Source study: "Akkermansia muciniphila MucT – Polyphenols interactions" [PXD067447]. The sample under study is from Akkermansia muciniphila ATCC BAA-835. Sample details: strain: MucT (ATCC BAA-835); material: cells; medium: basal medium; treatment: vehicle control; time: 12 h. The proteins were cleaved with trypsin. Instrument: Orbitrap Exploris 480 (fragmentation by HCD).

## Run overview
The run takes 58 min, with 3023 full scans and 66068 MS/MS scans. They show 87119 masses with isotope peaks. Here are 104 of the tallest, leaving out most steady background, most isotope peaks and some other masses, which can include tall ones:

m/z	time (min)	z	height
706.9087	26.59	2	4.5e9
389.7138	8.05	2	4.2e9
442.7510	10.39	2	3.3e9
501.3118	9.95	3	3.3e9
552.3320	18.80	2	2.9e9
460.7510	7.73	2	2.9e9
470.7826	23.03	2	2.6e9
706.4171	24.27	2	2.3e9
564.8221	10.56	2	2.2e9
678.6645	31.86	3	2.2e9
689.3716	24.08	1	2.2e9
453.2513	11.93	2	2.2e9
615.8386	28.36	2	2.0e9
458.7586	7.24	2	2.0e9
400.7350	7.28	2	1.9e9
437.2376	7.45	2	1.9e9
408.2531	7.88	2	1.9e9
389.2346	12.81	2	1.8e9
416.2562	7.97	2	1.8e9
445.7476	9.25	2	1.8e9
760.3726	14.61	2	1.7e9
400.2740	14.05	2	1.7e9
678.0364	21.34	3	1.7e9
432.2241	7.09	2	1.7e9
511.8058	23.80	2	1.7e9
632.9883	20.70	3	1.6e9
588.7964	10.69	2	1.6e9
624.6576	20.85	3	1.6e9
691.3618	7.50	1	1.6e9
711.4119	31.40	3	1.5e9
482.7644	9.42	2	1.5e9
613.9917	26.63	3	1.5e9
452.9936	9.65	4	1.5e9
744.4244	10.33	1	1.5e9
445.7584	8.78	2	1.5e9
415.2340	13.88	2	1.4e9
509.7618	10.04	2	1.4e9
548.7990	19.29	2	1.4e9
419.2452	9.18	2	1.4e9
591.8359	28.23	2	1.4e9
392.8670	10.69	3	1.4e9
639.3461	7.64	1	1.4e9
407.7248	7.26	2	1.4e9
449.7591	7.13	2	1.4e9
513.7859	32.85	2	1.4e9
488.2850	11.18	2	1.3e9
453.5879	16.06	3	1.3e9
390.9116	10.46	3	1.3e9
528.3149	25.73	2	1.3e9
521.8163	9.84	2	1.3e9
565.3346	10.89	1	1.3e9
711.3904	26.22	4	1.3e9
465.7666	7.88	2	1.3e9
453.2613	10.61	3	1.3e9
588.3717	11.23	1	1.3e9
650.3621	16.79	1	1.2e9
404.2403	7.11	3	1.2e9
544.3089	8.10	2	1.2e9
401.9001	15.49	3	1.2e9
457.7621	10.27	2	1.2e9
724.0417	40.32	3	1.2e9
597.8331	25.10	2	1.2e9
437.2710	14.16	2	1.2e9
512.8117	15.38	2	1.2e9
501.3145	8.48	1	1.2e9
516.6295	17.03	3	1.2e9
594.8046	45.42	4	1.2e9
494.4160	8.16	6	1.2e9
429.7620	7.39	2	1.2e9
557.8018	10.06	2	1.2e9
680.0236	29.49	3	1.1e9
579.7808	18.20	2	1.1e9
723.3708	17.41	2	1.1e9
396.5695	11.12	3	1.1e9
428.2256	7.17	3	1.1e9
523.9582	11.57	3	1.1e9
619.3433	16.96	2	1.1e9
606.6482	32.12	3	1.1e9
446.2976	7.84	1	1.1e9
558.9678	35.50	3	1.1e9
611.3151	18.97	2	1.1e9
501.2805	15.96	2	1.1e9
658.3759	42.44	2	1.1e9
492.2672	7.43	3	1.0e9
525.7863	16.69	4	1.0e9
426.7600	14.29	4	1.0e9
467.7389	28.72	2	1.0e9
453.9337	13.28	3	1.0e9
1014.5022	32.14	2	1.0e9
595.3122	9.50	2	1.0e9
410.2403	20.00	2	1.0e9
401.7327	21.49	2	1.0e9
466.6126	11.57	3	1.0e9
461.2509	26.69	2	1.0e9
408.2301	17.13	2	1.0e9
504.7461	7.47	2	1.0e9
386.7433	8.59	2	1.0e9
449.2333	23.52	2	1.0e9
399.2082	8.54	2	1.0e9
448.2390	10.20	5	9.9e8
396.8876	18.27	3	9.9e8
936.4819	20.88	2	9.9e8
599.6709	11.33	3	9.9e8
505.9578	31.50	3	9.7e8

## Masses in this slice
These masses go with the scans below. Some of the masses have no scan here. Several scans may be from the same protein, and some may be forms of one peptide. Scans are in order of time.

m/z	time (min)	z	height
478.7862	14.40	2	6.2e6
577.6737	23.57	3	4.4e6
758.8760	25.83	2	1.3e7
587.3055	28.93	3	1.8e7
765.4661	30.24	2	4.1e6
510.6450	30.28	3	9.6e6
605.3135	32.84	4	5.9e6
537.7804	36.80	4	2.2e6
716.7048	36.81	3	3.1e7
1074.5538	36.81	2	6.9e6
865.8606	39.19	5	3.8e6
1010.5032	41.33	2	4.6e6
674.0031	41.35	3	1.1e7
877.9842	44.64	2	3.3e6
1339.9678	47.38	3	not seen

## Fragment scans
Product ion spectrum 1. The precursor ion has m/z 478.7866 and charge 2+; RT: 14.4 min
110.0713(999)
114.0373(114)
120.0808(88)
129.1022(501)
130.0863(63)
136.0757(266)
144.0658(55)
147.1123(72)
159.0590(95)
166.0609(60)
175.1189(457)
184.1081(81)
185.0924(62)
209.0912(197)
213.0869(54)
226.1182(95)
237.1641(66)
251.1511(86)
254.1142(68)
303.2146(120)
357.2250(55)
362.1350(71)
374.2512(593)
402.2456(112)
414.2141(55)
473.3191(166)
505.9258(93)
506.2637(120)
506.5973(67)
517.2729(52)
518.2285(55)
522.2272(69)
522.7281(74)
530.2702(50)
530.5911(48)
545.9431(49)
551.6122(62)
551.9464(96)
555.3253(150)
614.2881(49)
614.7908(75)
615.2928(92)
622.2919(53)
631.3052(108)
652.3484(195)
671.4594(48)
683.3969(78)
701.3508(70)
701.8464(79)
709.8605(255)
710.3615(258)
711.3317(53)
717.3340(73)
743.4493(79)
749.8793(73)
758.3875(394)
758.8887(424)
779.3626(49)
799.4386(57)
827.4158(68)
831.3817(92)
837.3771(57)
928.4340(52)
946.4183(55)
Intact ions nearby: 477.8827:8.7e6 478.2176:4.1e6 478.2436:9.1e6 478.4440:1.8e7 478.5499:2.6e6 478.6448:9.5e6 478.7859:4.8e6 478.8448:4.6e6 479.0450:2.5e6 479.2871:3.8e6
Assigned peaks:
m/z 175.1189: y1
m/z 402.2456: y3
m/z 517.2729: y4
m/z 555.3253: b5
Peptide call: GRLLDQVR
Chance of being right: 90%

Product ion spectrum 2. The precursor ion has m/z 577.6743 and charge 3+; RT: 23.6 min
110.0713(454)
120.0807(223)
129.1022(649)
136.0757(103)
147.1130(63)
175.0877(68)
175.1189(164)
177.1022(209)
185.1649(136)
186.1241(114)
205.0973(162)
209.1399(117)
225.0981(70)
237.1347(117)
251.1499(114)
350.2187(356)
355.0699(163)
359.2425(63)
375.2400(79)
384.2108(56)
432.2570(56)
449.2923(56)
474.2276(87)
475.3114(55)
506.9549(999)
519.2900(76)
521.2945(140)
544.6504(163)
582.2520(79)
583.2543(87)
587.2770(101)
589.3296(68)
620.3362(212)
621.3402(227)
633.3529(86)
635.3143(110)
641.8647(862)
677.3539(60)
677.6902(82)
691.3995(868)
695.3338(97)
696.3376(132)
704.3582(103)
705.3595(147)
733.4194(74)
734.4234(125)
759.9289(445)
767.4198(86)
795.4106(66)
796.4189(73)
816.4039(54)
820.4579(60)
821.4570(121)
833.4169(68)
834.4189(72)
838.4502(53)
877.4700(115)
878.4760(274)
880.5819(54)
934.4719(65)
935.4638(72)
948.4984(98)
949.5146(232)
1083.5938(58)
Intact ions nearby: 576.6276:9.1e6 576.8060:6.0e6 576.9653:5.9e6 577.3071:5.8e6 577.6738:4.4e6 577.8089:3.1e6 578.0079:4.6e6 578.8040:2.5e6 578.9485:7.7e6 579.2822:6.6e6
Assigned peaks:
m/z 175.1189: y1
m/z 359.2425: y3
m/z 521.2945: y10++
m/z 641.8647: y12++
m/z 691.3995: y13++
m/z 759.9289: y14++
m/z 506.9549: y14+++
m/z 544.6504: y15+++
m/z 350.2187: b3
m/z 449.2923: b4
m/z 767.4198: y7-NH3
m/z 384.2108: y7-NH3++
m/z 838.4502: y8-NH3
m/z 633.3529: y12-NH3++
m/z 734.4234: b14-H2O++
m/z 185.1649: a2
m/z 110.0713: immonium H
Peptide call: VLHVQLSVAPGRDIAR
Chance of being right: 90%
Likely interfering peptide: SLHEDIVTQDDVSIR (3+), giving b5 582.2520, y5 589.3296, b6 695.3338, y6 704.3582

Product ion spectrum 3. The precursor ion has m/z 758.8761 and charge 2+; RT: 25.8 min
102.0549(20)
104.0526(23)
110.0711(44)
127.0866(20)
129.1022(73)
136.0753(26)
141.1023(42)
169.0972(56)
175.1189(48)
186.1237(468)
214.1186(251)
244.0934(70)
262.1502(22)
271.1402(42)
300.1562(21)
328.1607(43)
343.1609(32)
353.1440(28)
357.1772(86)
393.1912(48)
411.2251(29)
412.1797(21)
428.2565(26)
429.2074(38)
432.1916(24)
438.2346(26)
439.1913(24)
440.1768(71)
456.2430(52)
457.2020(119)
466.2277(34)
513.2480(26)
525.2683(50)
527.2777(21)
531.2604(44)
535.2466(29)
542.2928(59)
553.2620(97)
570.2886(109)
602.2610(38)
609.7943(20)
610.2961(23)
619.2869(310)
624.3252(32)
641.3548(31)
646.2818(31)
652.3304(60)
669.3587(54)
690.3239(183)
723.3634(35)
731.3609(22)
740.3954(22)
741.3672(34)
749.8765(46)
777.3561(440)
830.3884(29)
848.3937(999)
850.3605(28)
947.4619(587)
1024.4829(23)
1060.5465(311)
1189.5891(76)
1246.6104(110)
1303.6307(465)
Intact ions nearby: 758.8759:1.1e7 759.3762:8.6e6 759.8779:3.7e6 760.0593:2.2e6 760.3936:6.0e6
Assigned peaks:
m/z 175.1189: y1
m/z 262.1502: y2
m/z 393.1912: y3
m/z 619.2869: y5
m/z 690.3239: y6
m/z 777.3561: y7
m/z 848.3937: y8
m/z 947.4619: y9
m/z 1060.5465: y10
m/z 1189.5891: y11
m/z 1246.6104: y12
m/z 1303.6307: y13
m/z 214.1186: b2
m/z 271.1402: b3
m/z 328.1607: b4
m/z 457.2020: b5
m/z 570.2886: b6
m/z 669.3587: b7
m/z 740.3954: b8
m/z 602.2610: y5-NH3
m/z 830.3884: y8-H2O
m/z 439.1913: b5-H2O
m/z 440.1768: b5-NH3
m/z 553.2620: b6-NH3
m/z 723.3634: b8-NH3
m/z 186.1237: a2
m/z 429.2074: a5
m/z 542.2928: a6
m/z 749.8765: precursor-H2O++
m/z 141.1023: AP-CO internal
m/z 169.0972: AP internal
m/z 244.0934: GGE internal
m/z 300.1562: GEL internal
m/z 343.1609: VGGE internal
m/z 357.1772: GGEL internal
m/z 102.0549: immonium E
m/z 104.0526: immonium M
Peptide call: NVGGELVASAPEMSR
Chance of being right: 99%

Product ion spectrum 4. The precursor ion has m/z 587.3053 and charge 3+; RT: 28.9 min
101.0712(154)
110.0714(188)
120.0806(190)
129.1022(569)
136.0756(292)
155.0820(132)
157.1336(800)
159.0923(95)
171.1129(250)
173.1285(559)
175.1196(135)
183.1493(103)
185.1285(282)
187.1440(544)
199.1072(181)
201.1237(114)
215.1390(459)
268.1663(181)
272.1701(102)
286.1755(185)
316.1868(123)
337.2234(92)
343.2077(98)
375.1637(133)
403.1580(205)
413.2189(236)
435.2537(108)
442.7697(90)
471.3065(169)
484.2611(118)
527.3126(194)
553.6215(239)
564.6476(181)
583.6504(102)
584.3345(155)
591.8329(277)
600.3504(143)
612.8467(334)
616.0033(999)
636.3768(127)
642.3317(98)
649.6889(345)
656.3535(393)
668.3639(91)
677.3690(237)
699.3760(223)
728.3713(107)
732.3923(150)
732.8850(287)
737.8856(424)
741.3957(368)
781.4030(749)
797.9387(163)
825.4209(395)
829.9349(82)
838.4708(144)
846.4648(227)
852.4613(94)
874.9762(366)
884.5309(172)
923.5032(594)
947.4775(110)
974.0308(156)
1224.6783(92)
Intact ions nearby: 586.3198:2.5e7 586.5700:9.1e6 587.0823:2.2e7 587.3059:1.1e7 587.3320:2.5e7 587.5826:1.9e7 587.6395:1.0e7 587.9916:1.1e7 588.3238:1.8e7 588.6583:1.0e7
Assigned peaks:
m/z 175.1196: y1
m/z 435.2537: y8++
m/z 527.3126: y10++
m/z 591.8329: y11++
m/z 656.3535: y12++
m/z 737.8856: y13++
m/z 781.4030: y14++
m/z 829.9349: y15++
m/z 553.6215: y15+++
m/z 199.1072: b2
m/z 852.4613: y8-NH3
m/z 171.1129: a2
m/z 136.0756: immonium Y
Peptide call: TPSYEEALPALRDAAR
Chance of being right: 99%
Likely interfering peptide: AITITPGPIQEGPWGKVEKAPR (4+), giving b2 185.1285, y2 272.1701, b3 286.1755, y3 343.2077, y4 471.3065, y5 600.3504, y8 884.5309, y11 1224.6783

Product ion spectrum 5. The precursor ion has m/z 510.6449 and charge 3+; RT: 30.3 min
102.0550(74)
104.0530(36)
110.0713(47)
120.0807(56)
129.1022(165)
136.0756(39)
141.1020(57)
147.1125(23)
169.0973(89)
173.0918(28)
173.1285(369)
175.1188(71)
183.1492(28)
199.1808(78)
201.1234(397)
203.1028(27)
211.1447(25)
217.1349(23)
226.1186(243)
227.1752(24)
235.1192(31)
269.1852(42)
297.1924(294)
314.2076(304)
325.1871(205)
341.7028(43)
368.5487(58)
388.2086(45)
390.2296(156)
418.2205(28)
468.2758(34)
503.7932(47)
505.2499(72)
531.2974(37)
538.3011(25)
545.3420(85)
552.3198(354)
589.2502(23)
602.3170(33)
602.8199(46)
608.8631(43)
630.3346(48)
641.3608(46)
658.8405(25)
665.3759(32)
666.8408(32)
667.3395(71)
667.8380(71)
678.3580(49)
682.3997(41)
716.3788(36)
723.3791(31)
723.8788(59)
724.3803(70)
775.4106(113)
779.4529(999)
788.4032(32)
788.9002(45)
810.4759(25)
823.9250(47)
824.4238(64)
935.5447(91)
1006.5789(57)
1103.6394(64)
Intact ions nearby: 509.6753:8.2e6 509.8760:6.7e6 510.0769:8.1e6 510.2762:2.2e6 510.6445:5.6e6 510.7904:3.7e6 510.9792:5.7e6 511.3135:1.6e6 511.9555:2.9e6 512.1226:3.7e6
Assigned peaks:
m/z 175.1188: y1
m/z 545.3420: y5
m/z 682.3997: y6
m/z 341.7028: y6++
m/z 779.4529: y7
m/z 390.2296: y7++
m/z 935.5447: y9
m/z 468.2758: y9++
m/z 1006.5789: y10
m/z 503.7932: y10++
m/z 1103.6394: y11
m/z 552.3198: y11++
m/z 608.8631: y12++
m/z 201.1234: b2
m/z 314.2076: b3
m/z 665.3759: y6-NH3
m/z 173.1285: a2
m/z 141.1020: PA-CO internal
m/z 169.0973: PA internal
m/z 183.1492: IP-CO internal
m/z 199.1808: LL-CO internal
m/z 211.1447: IP internal
m/z 226.1186: PAG internal
m/z 227.1752: LL internal
m/z 235.1192: PH internal
m/z 325.1871: PAGV internal
m/z 110.0713: immonium H
Peptide call: SLLIPAGVPHSVIAR
Chance of being right: 99%

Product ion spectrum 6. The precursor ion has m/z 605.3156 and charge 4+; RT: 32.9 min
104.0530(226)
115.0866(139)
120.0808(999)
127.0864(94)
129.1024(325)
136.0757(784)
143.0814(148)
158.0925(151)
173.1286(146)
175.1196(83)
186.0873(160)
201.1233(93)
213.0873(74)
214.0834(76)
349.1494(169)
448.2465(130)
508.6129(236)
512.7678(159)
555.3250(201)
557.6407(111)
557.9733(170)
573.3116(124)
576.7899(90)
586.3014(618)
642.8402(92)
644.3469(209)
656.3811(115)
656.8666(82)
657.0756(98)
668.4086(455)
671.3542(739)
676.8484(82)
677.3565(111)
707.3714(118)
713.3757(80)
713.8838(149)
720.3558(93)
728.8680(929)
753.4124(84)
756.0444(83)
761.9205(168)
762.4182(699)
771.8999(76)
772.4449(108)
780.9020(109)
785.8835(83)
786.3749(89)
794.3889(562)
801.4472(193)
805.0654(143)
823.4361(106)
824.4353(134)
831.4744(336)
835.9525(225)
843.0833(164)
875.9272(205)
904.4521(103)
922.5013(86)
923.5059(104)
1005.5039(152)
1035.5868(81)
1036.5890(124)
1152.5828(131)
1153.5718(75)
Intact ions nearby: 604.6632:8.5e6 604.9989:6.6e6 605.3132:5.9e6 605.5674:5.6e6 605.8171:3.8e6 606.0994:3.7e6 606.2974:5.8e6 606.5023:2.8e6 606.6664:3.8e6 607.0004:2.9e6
Assigned peaks:
m/z 175.1196: y1
m/z 448.2465: y7++
m/z 512.7678: y8++
m/z 586.3014: y9++
m/z 642.8402: y10++
m/z 671.3542: y11++
m/z 728.8680: y12++
m/z 794.3889: y13++
m/z 875.9272: y14++
m/z 555.3250: b6
m/z 668.4086: b7
m/z 831.4744: b8
m/z 158.0925: y1-NH3
m/z 720.3558: y12-NH3++
m/z 104.0530: immonium M
m/z 120.0808: immonium F
m/z 136.0757: immonium Y
Peptide call: KAQAVGLYMDGLFEEAHLRNR
Chance of being right: 99%

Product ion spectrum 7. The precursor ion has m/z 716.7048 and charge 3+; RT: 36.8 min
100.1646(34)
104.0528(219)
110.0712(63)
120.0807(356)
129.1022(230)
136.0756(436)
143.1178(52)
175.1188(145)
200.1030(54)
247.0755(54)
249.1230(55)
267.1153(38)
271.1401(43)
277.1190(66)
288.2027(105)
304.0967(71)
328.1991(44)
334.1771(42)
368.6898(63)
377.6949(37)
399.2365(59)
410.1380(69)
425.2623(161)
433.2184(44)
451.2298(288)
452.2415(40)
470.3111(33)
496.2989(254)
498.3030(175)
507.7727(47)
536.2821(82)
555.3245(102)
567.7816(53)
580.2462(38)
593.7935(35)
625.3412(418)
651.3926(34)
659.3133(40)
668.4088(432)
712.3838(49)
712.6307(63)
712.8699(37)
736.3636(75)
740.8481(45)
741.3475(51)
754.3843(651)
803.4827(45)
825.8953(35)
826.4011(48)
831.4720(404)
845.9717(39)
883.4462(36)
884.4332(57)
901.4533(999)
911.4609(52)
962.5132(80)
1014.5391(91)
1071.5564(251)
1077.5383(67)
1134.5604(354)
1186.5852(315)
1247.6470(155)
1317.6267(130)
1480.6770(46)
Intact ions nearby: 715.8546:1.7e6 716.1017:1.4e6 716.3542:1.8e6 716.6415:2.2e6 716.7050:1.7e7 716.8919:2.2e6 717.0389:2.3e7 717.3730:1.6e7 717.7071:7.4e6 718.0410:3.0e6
Against scan 6, this peptide measures about 270.14 Da lighter. The peaks in common include that scan's b6, b7, b8 and y1. Moved by the same mass, divided by the ion's charge: that scan's y8++ to 377.6949 (y6++ here), y9++ to 451.2298 (y7++ here), y10++ to 507.7727 (y8++ here), y11++ to 536.2821 (y9++ here), y12++ to 593.7935 (y10++ here).
Assigned peaks:
m/z 175.1188: y1
m/z 288.2027: y2
m/z 425.2623: y3
m/z 496.2989: y4
m/z 625.3412: y5
m/z 754.3843: y6
m/z 377.6949: y6++
m/z 901.4533: y7
m/z 451.2298: y7++
m/z 1014.5391: y8
m/z 507.7727: y8++
m/z 1071.5564: y9
m/z 536.2821: y9++
m/z 1186.5852: y10
m/z 593.7935: y10++
m/z 1317.6267: y11
m/z 659.3133: y11++
m/z 1480.6770: y12
m/z 740.8481: y12++
m/z 825.8953: y14++
m/z 328.1991: b3
m/z 399.2365: b4
m/z 498.3030: b5
m/z 555.3245: b6
m/z 668.4088: b7
m/z 831.4720: b8
m/z 962.5132: b9
m/z 1077.5383: b10
m/z 1134.5604: b11
m/z 567.7816: b11++
m/z 1247.6470: b12
m/z 368.6898: y6-H2O++
m/z 883.4462: y7-H2O
m/z 884.4332: y7-NH3
m/z 470.3111: a5
m/z 803.4827: a8
m/z 200.1030: AQ internal
m/z 247.0755: MD internal
m/z 249.1230: FE-CO internal
m/z 271.1401: AQA internal
m/z 277.1190: FE internal
m/z 304.0967: MDG internal
m/z 334.1771: GLY internal
m/z 410.1380: YMD internal
m/z 104.0528: immonium M
m/z 110.0712: immonium H
m/z 120.0807: immonium F
m/z 136.0756: immonium Y
m/z 741.3475: y12++ iso1
m/z 826.4011: y14++ iso1
Peptide call: KAQAVGLYMDGLFEEAHLR
Chance of being right: 99%

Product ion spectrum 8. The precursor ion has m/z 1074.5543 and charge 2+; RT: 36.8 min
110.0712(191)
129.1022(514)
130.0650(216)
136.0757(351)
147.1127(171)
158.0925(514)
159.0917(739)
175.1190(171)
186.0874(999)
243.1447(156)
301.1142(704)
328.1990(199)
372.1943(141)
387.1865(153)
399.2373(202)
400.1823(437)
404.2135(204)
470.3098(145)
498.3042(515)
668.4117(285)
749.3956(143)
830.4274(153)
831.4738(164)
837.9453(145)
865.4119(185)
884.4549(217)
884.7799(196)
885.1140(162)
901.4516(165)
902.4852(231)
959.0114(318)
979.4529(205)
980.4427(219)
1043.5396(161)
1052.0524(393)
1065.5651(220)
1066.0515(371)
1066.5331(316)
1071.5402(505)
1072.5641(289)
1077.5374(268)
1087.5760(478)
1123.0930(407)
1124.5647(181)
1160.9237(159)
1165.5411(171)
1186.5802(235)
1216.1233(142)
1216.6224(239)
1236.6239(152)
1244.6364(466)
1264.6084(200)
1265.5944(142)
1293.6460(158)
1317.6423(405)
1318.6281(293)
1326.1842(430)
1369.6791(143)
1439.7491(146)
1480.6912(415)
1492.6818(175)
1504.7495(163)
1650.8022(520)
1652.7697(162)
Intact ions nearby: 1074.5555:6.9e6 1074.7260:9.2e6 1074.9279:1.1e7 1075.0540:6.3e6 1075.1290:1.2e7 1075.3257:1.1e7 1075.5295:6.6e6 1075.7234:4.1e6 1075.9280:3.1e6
Same neutral mass as scan 7, in a different charge state and at about the same time. Recurring here: scan 7's b8, b10, y1, y7, y9, y10, y11 and y12.
Assigned peaks:
m/z 175.1190: y1
m/z 901.4516: y7
m/z 1071.5402: y9
m/z 1186.5802: y10
m/z 1317.6423: y11
m/z 1480.6912: y12
m/z 1650.8022: y14
m/z 328.1990: b3
m/z 399.2373: b4
m/z 498.3042: b5
m/z 668.4117: b7
m/z 831.4738: b8
m/z 1077.5374: b10
m/z 158.0925: y1-NH3
m/z 470.3098: a5
m/z 1066.0515: precursor-NH3++
m/z 110.0712: immonium H
m/z 136.0757: immonium Y
Peptide call: KAQAVGLYMDGLFEEAHLR
Chance of being right: 99%

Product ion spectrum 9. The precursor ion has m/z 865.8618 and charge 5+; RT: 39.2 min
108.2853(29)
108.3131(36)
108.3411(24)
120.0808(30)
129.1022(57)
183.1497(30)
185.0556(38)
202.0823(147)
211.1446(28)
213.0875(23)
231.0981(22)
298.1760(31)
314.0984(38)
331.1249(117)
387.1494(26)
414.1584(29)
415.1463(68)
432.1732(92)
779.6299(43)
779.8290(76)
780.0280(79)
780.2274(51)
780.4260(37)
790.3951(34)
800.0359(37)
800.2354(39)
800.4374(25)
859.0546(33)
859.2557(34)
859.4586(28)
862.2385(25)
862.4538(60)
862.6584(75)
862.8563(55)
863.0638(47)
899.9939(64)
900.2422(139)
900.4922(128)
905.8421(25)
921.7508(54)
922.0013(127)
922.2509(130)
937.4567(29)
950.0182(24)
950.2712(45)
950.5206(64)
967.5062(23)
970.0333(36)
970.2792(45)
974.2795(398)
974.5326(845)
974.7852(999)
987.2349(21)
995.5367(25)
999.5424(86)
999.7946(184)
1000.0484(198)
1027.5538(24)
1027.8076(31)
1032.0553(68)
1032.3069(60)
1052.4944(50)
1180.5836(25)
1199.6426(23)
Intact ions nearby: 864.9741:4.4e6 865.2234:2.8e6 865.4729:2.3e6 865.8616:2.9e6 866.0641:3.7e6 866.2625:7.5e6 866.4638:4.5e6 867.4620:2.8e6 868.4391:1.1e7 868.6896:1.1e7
Assigned peaks: no assignments
Peptide call: no confident match

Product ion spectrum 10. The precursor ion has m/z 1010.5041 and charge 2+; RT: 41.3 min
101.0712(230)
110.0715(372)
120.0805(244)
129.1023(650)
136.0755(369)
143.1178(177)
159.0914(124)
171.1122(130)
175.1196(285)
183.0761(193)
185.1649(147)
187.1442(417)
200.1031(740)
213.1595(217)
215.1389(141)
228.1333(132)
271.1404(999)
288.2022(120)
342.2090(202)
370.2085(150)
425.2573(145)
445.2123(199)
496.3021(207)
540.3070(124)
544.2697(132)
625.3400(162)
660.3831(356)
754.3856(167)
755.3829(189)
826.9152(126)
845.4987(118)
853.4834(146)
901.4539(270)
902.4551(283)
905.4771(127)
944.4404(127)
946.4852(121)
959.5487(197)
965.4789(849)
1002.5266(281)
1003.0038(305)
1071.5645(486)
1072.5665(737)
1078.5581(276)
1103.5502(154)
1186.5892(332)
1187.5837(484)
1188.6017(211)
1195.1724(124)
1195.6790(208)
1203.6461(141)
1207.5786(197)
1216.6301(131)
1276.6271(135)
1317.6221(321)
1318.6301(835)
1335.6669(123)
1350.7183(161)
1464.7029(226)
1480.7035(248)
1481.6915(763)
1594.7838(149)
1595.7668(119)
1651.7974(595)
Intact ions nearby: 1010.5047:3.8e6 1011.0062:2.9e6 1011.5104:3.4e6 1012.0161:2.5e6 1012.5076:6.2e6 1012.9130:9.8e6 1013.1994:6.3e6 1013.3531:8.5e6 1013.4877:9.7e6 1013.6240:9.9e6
Compared with scan 7, this peptide measures about 128.10 Da lighter. The peaks in common include that scan's y4, y5, y6, y7, y9, y10, y11 and y12. Shifted by that mass: that scan's b3 to 200.1031 (b2 here), b4 to 271.1404 (b3 here), b5 to 370.2085 (b4 here), b7 to 540.3070 (b6 here).
Assigned peaks:
m/z 175.1196: y1
m/z 288.2022: y2
m/z 425.2573: y3
m/z 496.3021: y4
m/z 625.3400: y5
m/z 754.3856: y6
m/z 901.4539: y7
m/z 1071.5645: y9
m/z 1186.5892: y10
m/z 1317.6221: y11
m/z 1480.7035: y12
m/z 200.1031: b2
m/z 271.1404: b3
m/z 370.2085: b4
m/z 540.3070: b6
m/z 1595.7668: b15
m/z 902.4551: y16-NH3++
m/z 183.0761: b2-NH3
m/z 228.1333: AVG internal
m/z 101.0712: immonium Q
m/z 110.0715: immonium H
m/z 120.0805: immonium F
m/z 136.0755: immonium Y
m/z 1187.5837: y10 iso1
Peptide call: AQAVGLYMDGLFEEAHLR
Chance of being right: 99%

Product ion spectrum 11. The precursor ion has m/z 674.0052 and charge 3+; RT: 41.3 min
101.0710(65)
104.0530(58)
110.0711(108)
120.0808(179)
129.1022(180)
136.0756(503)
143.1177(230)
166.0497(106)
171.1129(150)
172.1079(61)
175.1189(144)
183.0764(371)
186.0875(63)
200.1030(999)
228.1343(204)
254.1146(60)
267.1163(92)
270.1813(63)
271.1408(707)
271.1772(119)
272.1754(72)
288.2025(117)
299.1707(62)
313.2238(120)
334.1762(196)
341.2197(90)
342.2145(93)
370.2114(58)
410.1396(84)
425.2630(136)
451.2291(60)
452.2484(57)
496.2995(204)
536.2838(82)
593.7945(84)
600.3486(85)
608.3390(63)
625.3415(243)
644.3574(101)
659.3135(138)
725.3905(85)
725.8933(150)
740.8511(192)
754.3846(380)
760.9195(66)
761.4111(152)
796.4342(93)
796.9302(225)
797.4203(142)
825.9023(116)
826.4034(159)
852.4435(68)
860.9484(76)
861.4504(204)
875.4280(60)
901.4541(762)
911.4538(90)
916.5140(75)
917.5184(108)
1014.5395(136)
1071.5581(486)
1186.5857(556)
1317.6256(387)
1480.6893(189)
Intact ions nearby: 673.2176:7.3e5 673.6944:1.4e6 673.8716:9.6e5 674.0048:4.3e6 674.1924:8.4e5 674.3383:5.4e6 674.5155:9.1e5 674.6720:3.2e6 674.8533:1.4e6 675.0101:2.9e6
The same neutral mass as scan 10, in a different charge state and at about the same time. Recurring here: scan 10's y4, y5, y6, y7, y9, y10, y11 and y12.
Assigned peaks:
m/z 175.1189: y1
m/z 288.2025: y2
m/z 425.2630: y3
m/z 496.2995: y4
m/z 625.3415: y5
m/z 754.3846: y6
m/z 901.4541: y7
m/z 451.2291: y7++
m/z 1014.5395: y8
m/z 1071.5581: y9
m/z 536.2838: y9++
m/z 1186.5857: y10
m/z 593.7945: y10++
m/z 1317.6256: y11
m/z 659.3135: y11++
m/z 1480.6893: y12
m/z 740.8511: y12++
m/z 825.9023: y14++
m/z 875.4280: y15++
m/z 200.1030: b2
m/z 271.1408: b3
m/z 370.2114: b4
m/z 271.1772: y2-NH3
m/z 183.0764: b2-NH3
m/z 254.1146: b3-NH3
m/z 172.1079: a2
m/z 342.2145: a4
m/z 143.1177: AV-CO internal
m/z 171.1129: AV internal
m/z 228.1343: AVG internal
m/z 270.1813: VGL internal
m/z 299.1707: QAV internal
m/z 334.1762: GLY internal
m/z 341.2197: AVGL internal
m/z 410.1396: YMD internal
m/z 101.0710: immonium Q
m/z 104.0530: immonium M
m/z 110.0711: immonium H
m/z 120.0808: immonium F
m/z 136.0756: immonium Y
m/z 826.4034: y14++ iso1
Peptide call: AQAVGLYMDGLFEEAHLR
Chance of being right: 99%

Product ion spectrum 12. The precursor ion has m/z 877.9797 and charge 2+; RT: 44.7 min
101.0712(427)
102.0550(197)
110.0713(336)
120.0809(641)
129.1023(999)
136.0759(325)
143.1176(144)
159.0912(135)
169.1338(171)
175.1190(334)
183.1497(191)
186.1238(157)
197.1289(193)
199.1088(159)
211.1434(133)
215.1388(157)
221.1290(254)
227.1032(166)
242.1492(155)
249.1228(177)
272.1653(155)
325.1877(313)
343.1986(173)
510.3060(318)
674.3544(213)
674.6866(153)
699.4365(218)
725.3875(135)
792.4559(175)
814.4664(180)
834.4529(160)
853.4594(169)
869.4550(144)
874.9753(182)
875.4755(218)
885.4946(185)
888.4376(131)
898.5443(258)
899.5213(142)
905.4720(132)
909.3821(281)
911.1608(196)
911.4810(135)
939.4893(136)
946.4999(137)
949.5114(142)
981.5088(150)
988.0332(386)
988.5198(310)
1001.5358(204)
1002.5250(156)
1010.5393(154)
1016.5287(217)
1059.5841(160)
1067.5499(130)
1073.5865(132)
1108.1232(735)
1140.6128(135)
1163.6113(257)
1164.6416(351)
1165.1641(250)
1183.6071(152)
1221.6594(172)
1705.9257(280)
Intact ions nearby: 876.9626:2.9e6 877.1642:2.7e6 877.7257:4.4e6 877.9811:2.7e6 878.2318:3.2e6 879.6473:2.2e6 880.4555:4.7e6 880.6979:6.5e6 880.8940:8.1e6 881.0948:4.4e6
Assigned peaks: no assignments
Peptide call: no confident match

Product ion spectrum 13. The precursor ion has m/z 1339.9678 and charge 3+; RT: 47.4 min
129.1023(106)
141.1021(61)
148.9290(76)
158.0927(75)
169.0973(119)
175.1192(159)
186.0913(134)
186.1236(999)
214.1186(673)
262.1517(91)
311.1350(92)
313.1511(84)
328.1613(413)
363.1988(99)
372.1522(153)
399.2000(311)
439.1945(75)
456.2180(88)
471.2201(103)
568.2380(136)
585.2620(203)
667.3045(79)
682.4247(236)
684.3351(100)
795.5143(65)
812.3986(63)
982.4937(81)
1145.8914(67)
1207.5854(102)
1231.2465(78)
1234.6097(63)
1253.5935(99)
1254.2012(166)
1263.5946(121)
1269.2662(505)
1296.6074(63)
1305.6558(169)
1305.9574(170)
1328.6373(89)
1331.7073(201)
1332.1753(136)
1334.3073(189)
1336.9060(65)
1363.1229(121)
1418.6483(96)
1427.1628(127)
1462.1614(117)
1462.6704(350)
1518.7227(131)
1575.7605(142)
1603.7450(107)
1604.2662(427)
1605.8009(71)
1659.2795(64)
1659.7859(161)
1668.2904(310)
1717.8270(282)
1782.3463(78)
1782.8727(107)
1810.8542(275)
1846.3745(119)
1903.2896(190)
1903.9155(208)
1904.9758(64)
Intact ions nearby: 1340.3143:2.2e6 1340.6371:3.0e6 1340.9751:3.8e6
Assigned peaks: no assignments
Peptide call: none found

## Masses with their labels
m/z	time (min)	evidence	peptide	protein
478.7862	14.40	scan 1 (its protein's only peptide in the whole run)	GRLLDQVR	Uncharacterized protein (B2UQS3) (rests on one peptide)
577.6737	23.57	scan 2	VLHVQLSVAPGRDIAR	hprK
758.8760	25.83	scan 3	NVGGELVASAPEMSR	hprK
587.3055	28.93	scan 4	TPSYEEALPALRDAAR	PpiC-type peptidyl-prolyl cis-trans isomerase (B2ULW7)
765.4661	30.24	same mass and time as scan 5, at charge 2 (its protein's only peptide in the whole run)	SLLIPAGVPHSVIAR	Cupin 2 conserved barrel domain protein (B2UQL1) (rests on one peptide)
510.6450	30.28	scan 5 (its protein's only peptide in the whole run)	SLLIPAGVPHSVIAR	Cupin 2 conserved barrel domain protein (B2UQL1) (rests on one peptide)
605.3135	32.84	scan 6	KAQAVGLYMDGLFEEAHLRNR	PpiC-type peptidyl-prolyl cis-trans isomerase (B2ULW7)
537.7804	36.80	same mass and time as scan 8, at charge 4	KAQAVGLYMDGLFEEAHLR	PpiC-type peptidyl-prolyl cis-trans isomerase (B2ULW7)
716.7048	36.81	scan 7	KAQAVGLYMDGLFEEAHLR	PpiC-type peptidyl-prolyl cis-trans isomerase (B2ULW7)
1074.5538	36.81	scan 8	KAQAVGLYMDGLFEEAHLR	PpiC-type peptidyl-prolyl cis-trans isomerase (B2ULW7)
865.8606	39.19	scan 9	unlabelled	-
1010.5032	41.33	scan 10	AQAVGLYMDGLFEEAHLR	PpiC-type peptidyl-prolyl cis-trans isomerase (B2ULW7)
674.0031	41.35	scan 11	AQAVGLYMDGLFEEAHLR	PpiC-type peptidyl-prolyl cis-trans isomerase (B2ULW7)
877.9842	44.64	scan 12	unlabelled	-
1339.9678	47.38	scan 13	unlabelled	-

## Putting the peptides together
- Scans 2 and 3: 2 peptides of HPr kinase/phosphorylase (hprK, B2UMM0). These scans cover residues 196-210 and 270-285 of its 320 residues.
- Scans 4, 6, 7, 8, 10 and 11: 4 peptides of PpiC-type peptidyl-prolyl cis-trans isomerase (Amuc_0167, B2ULW7). These scans cover residues 311-326 and 330-350 of its 357 residues.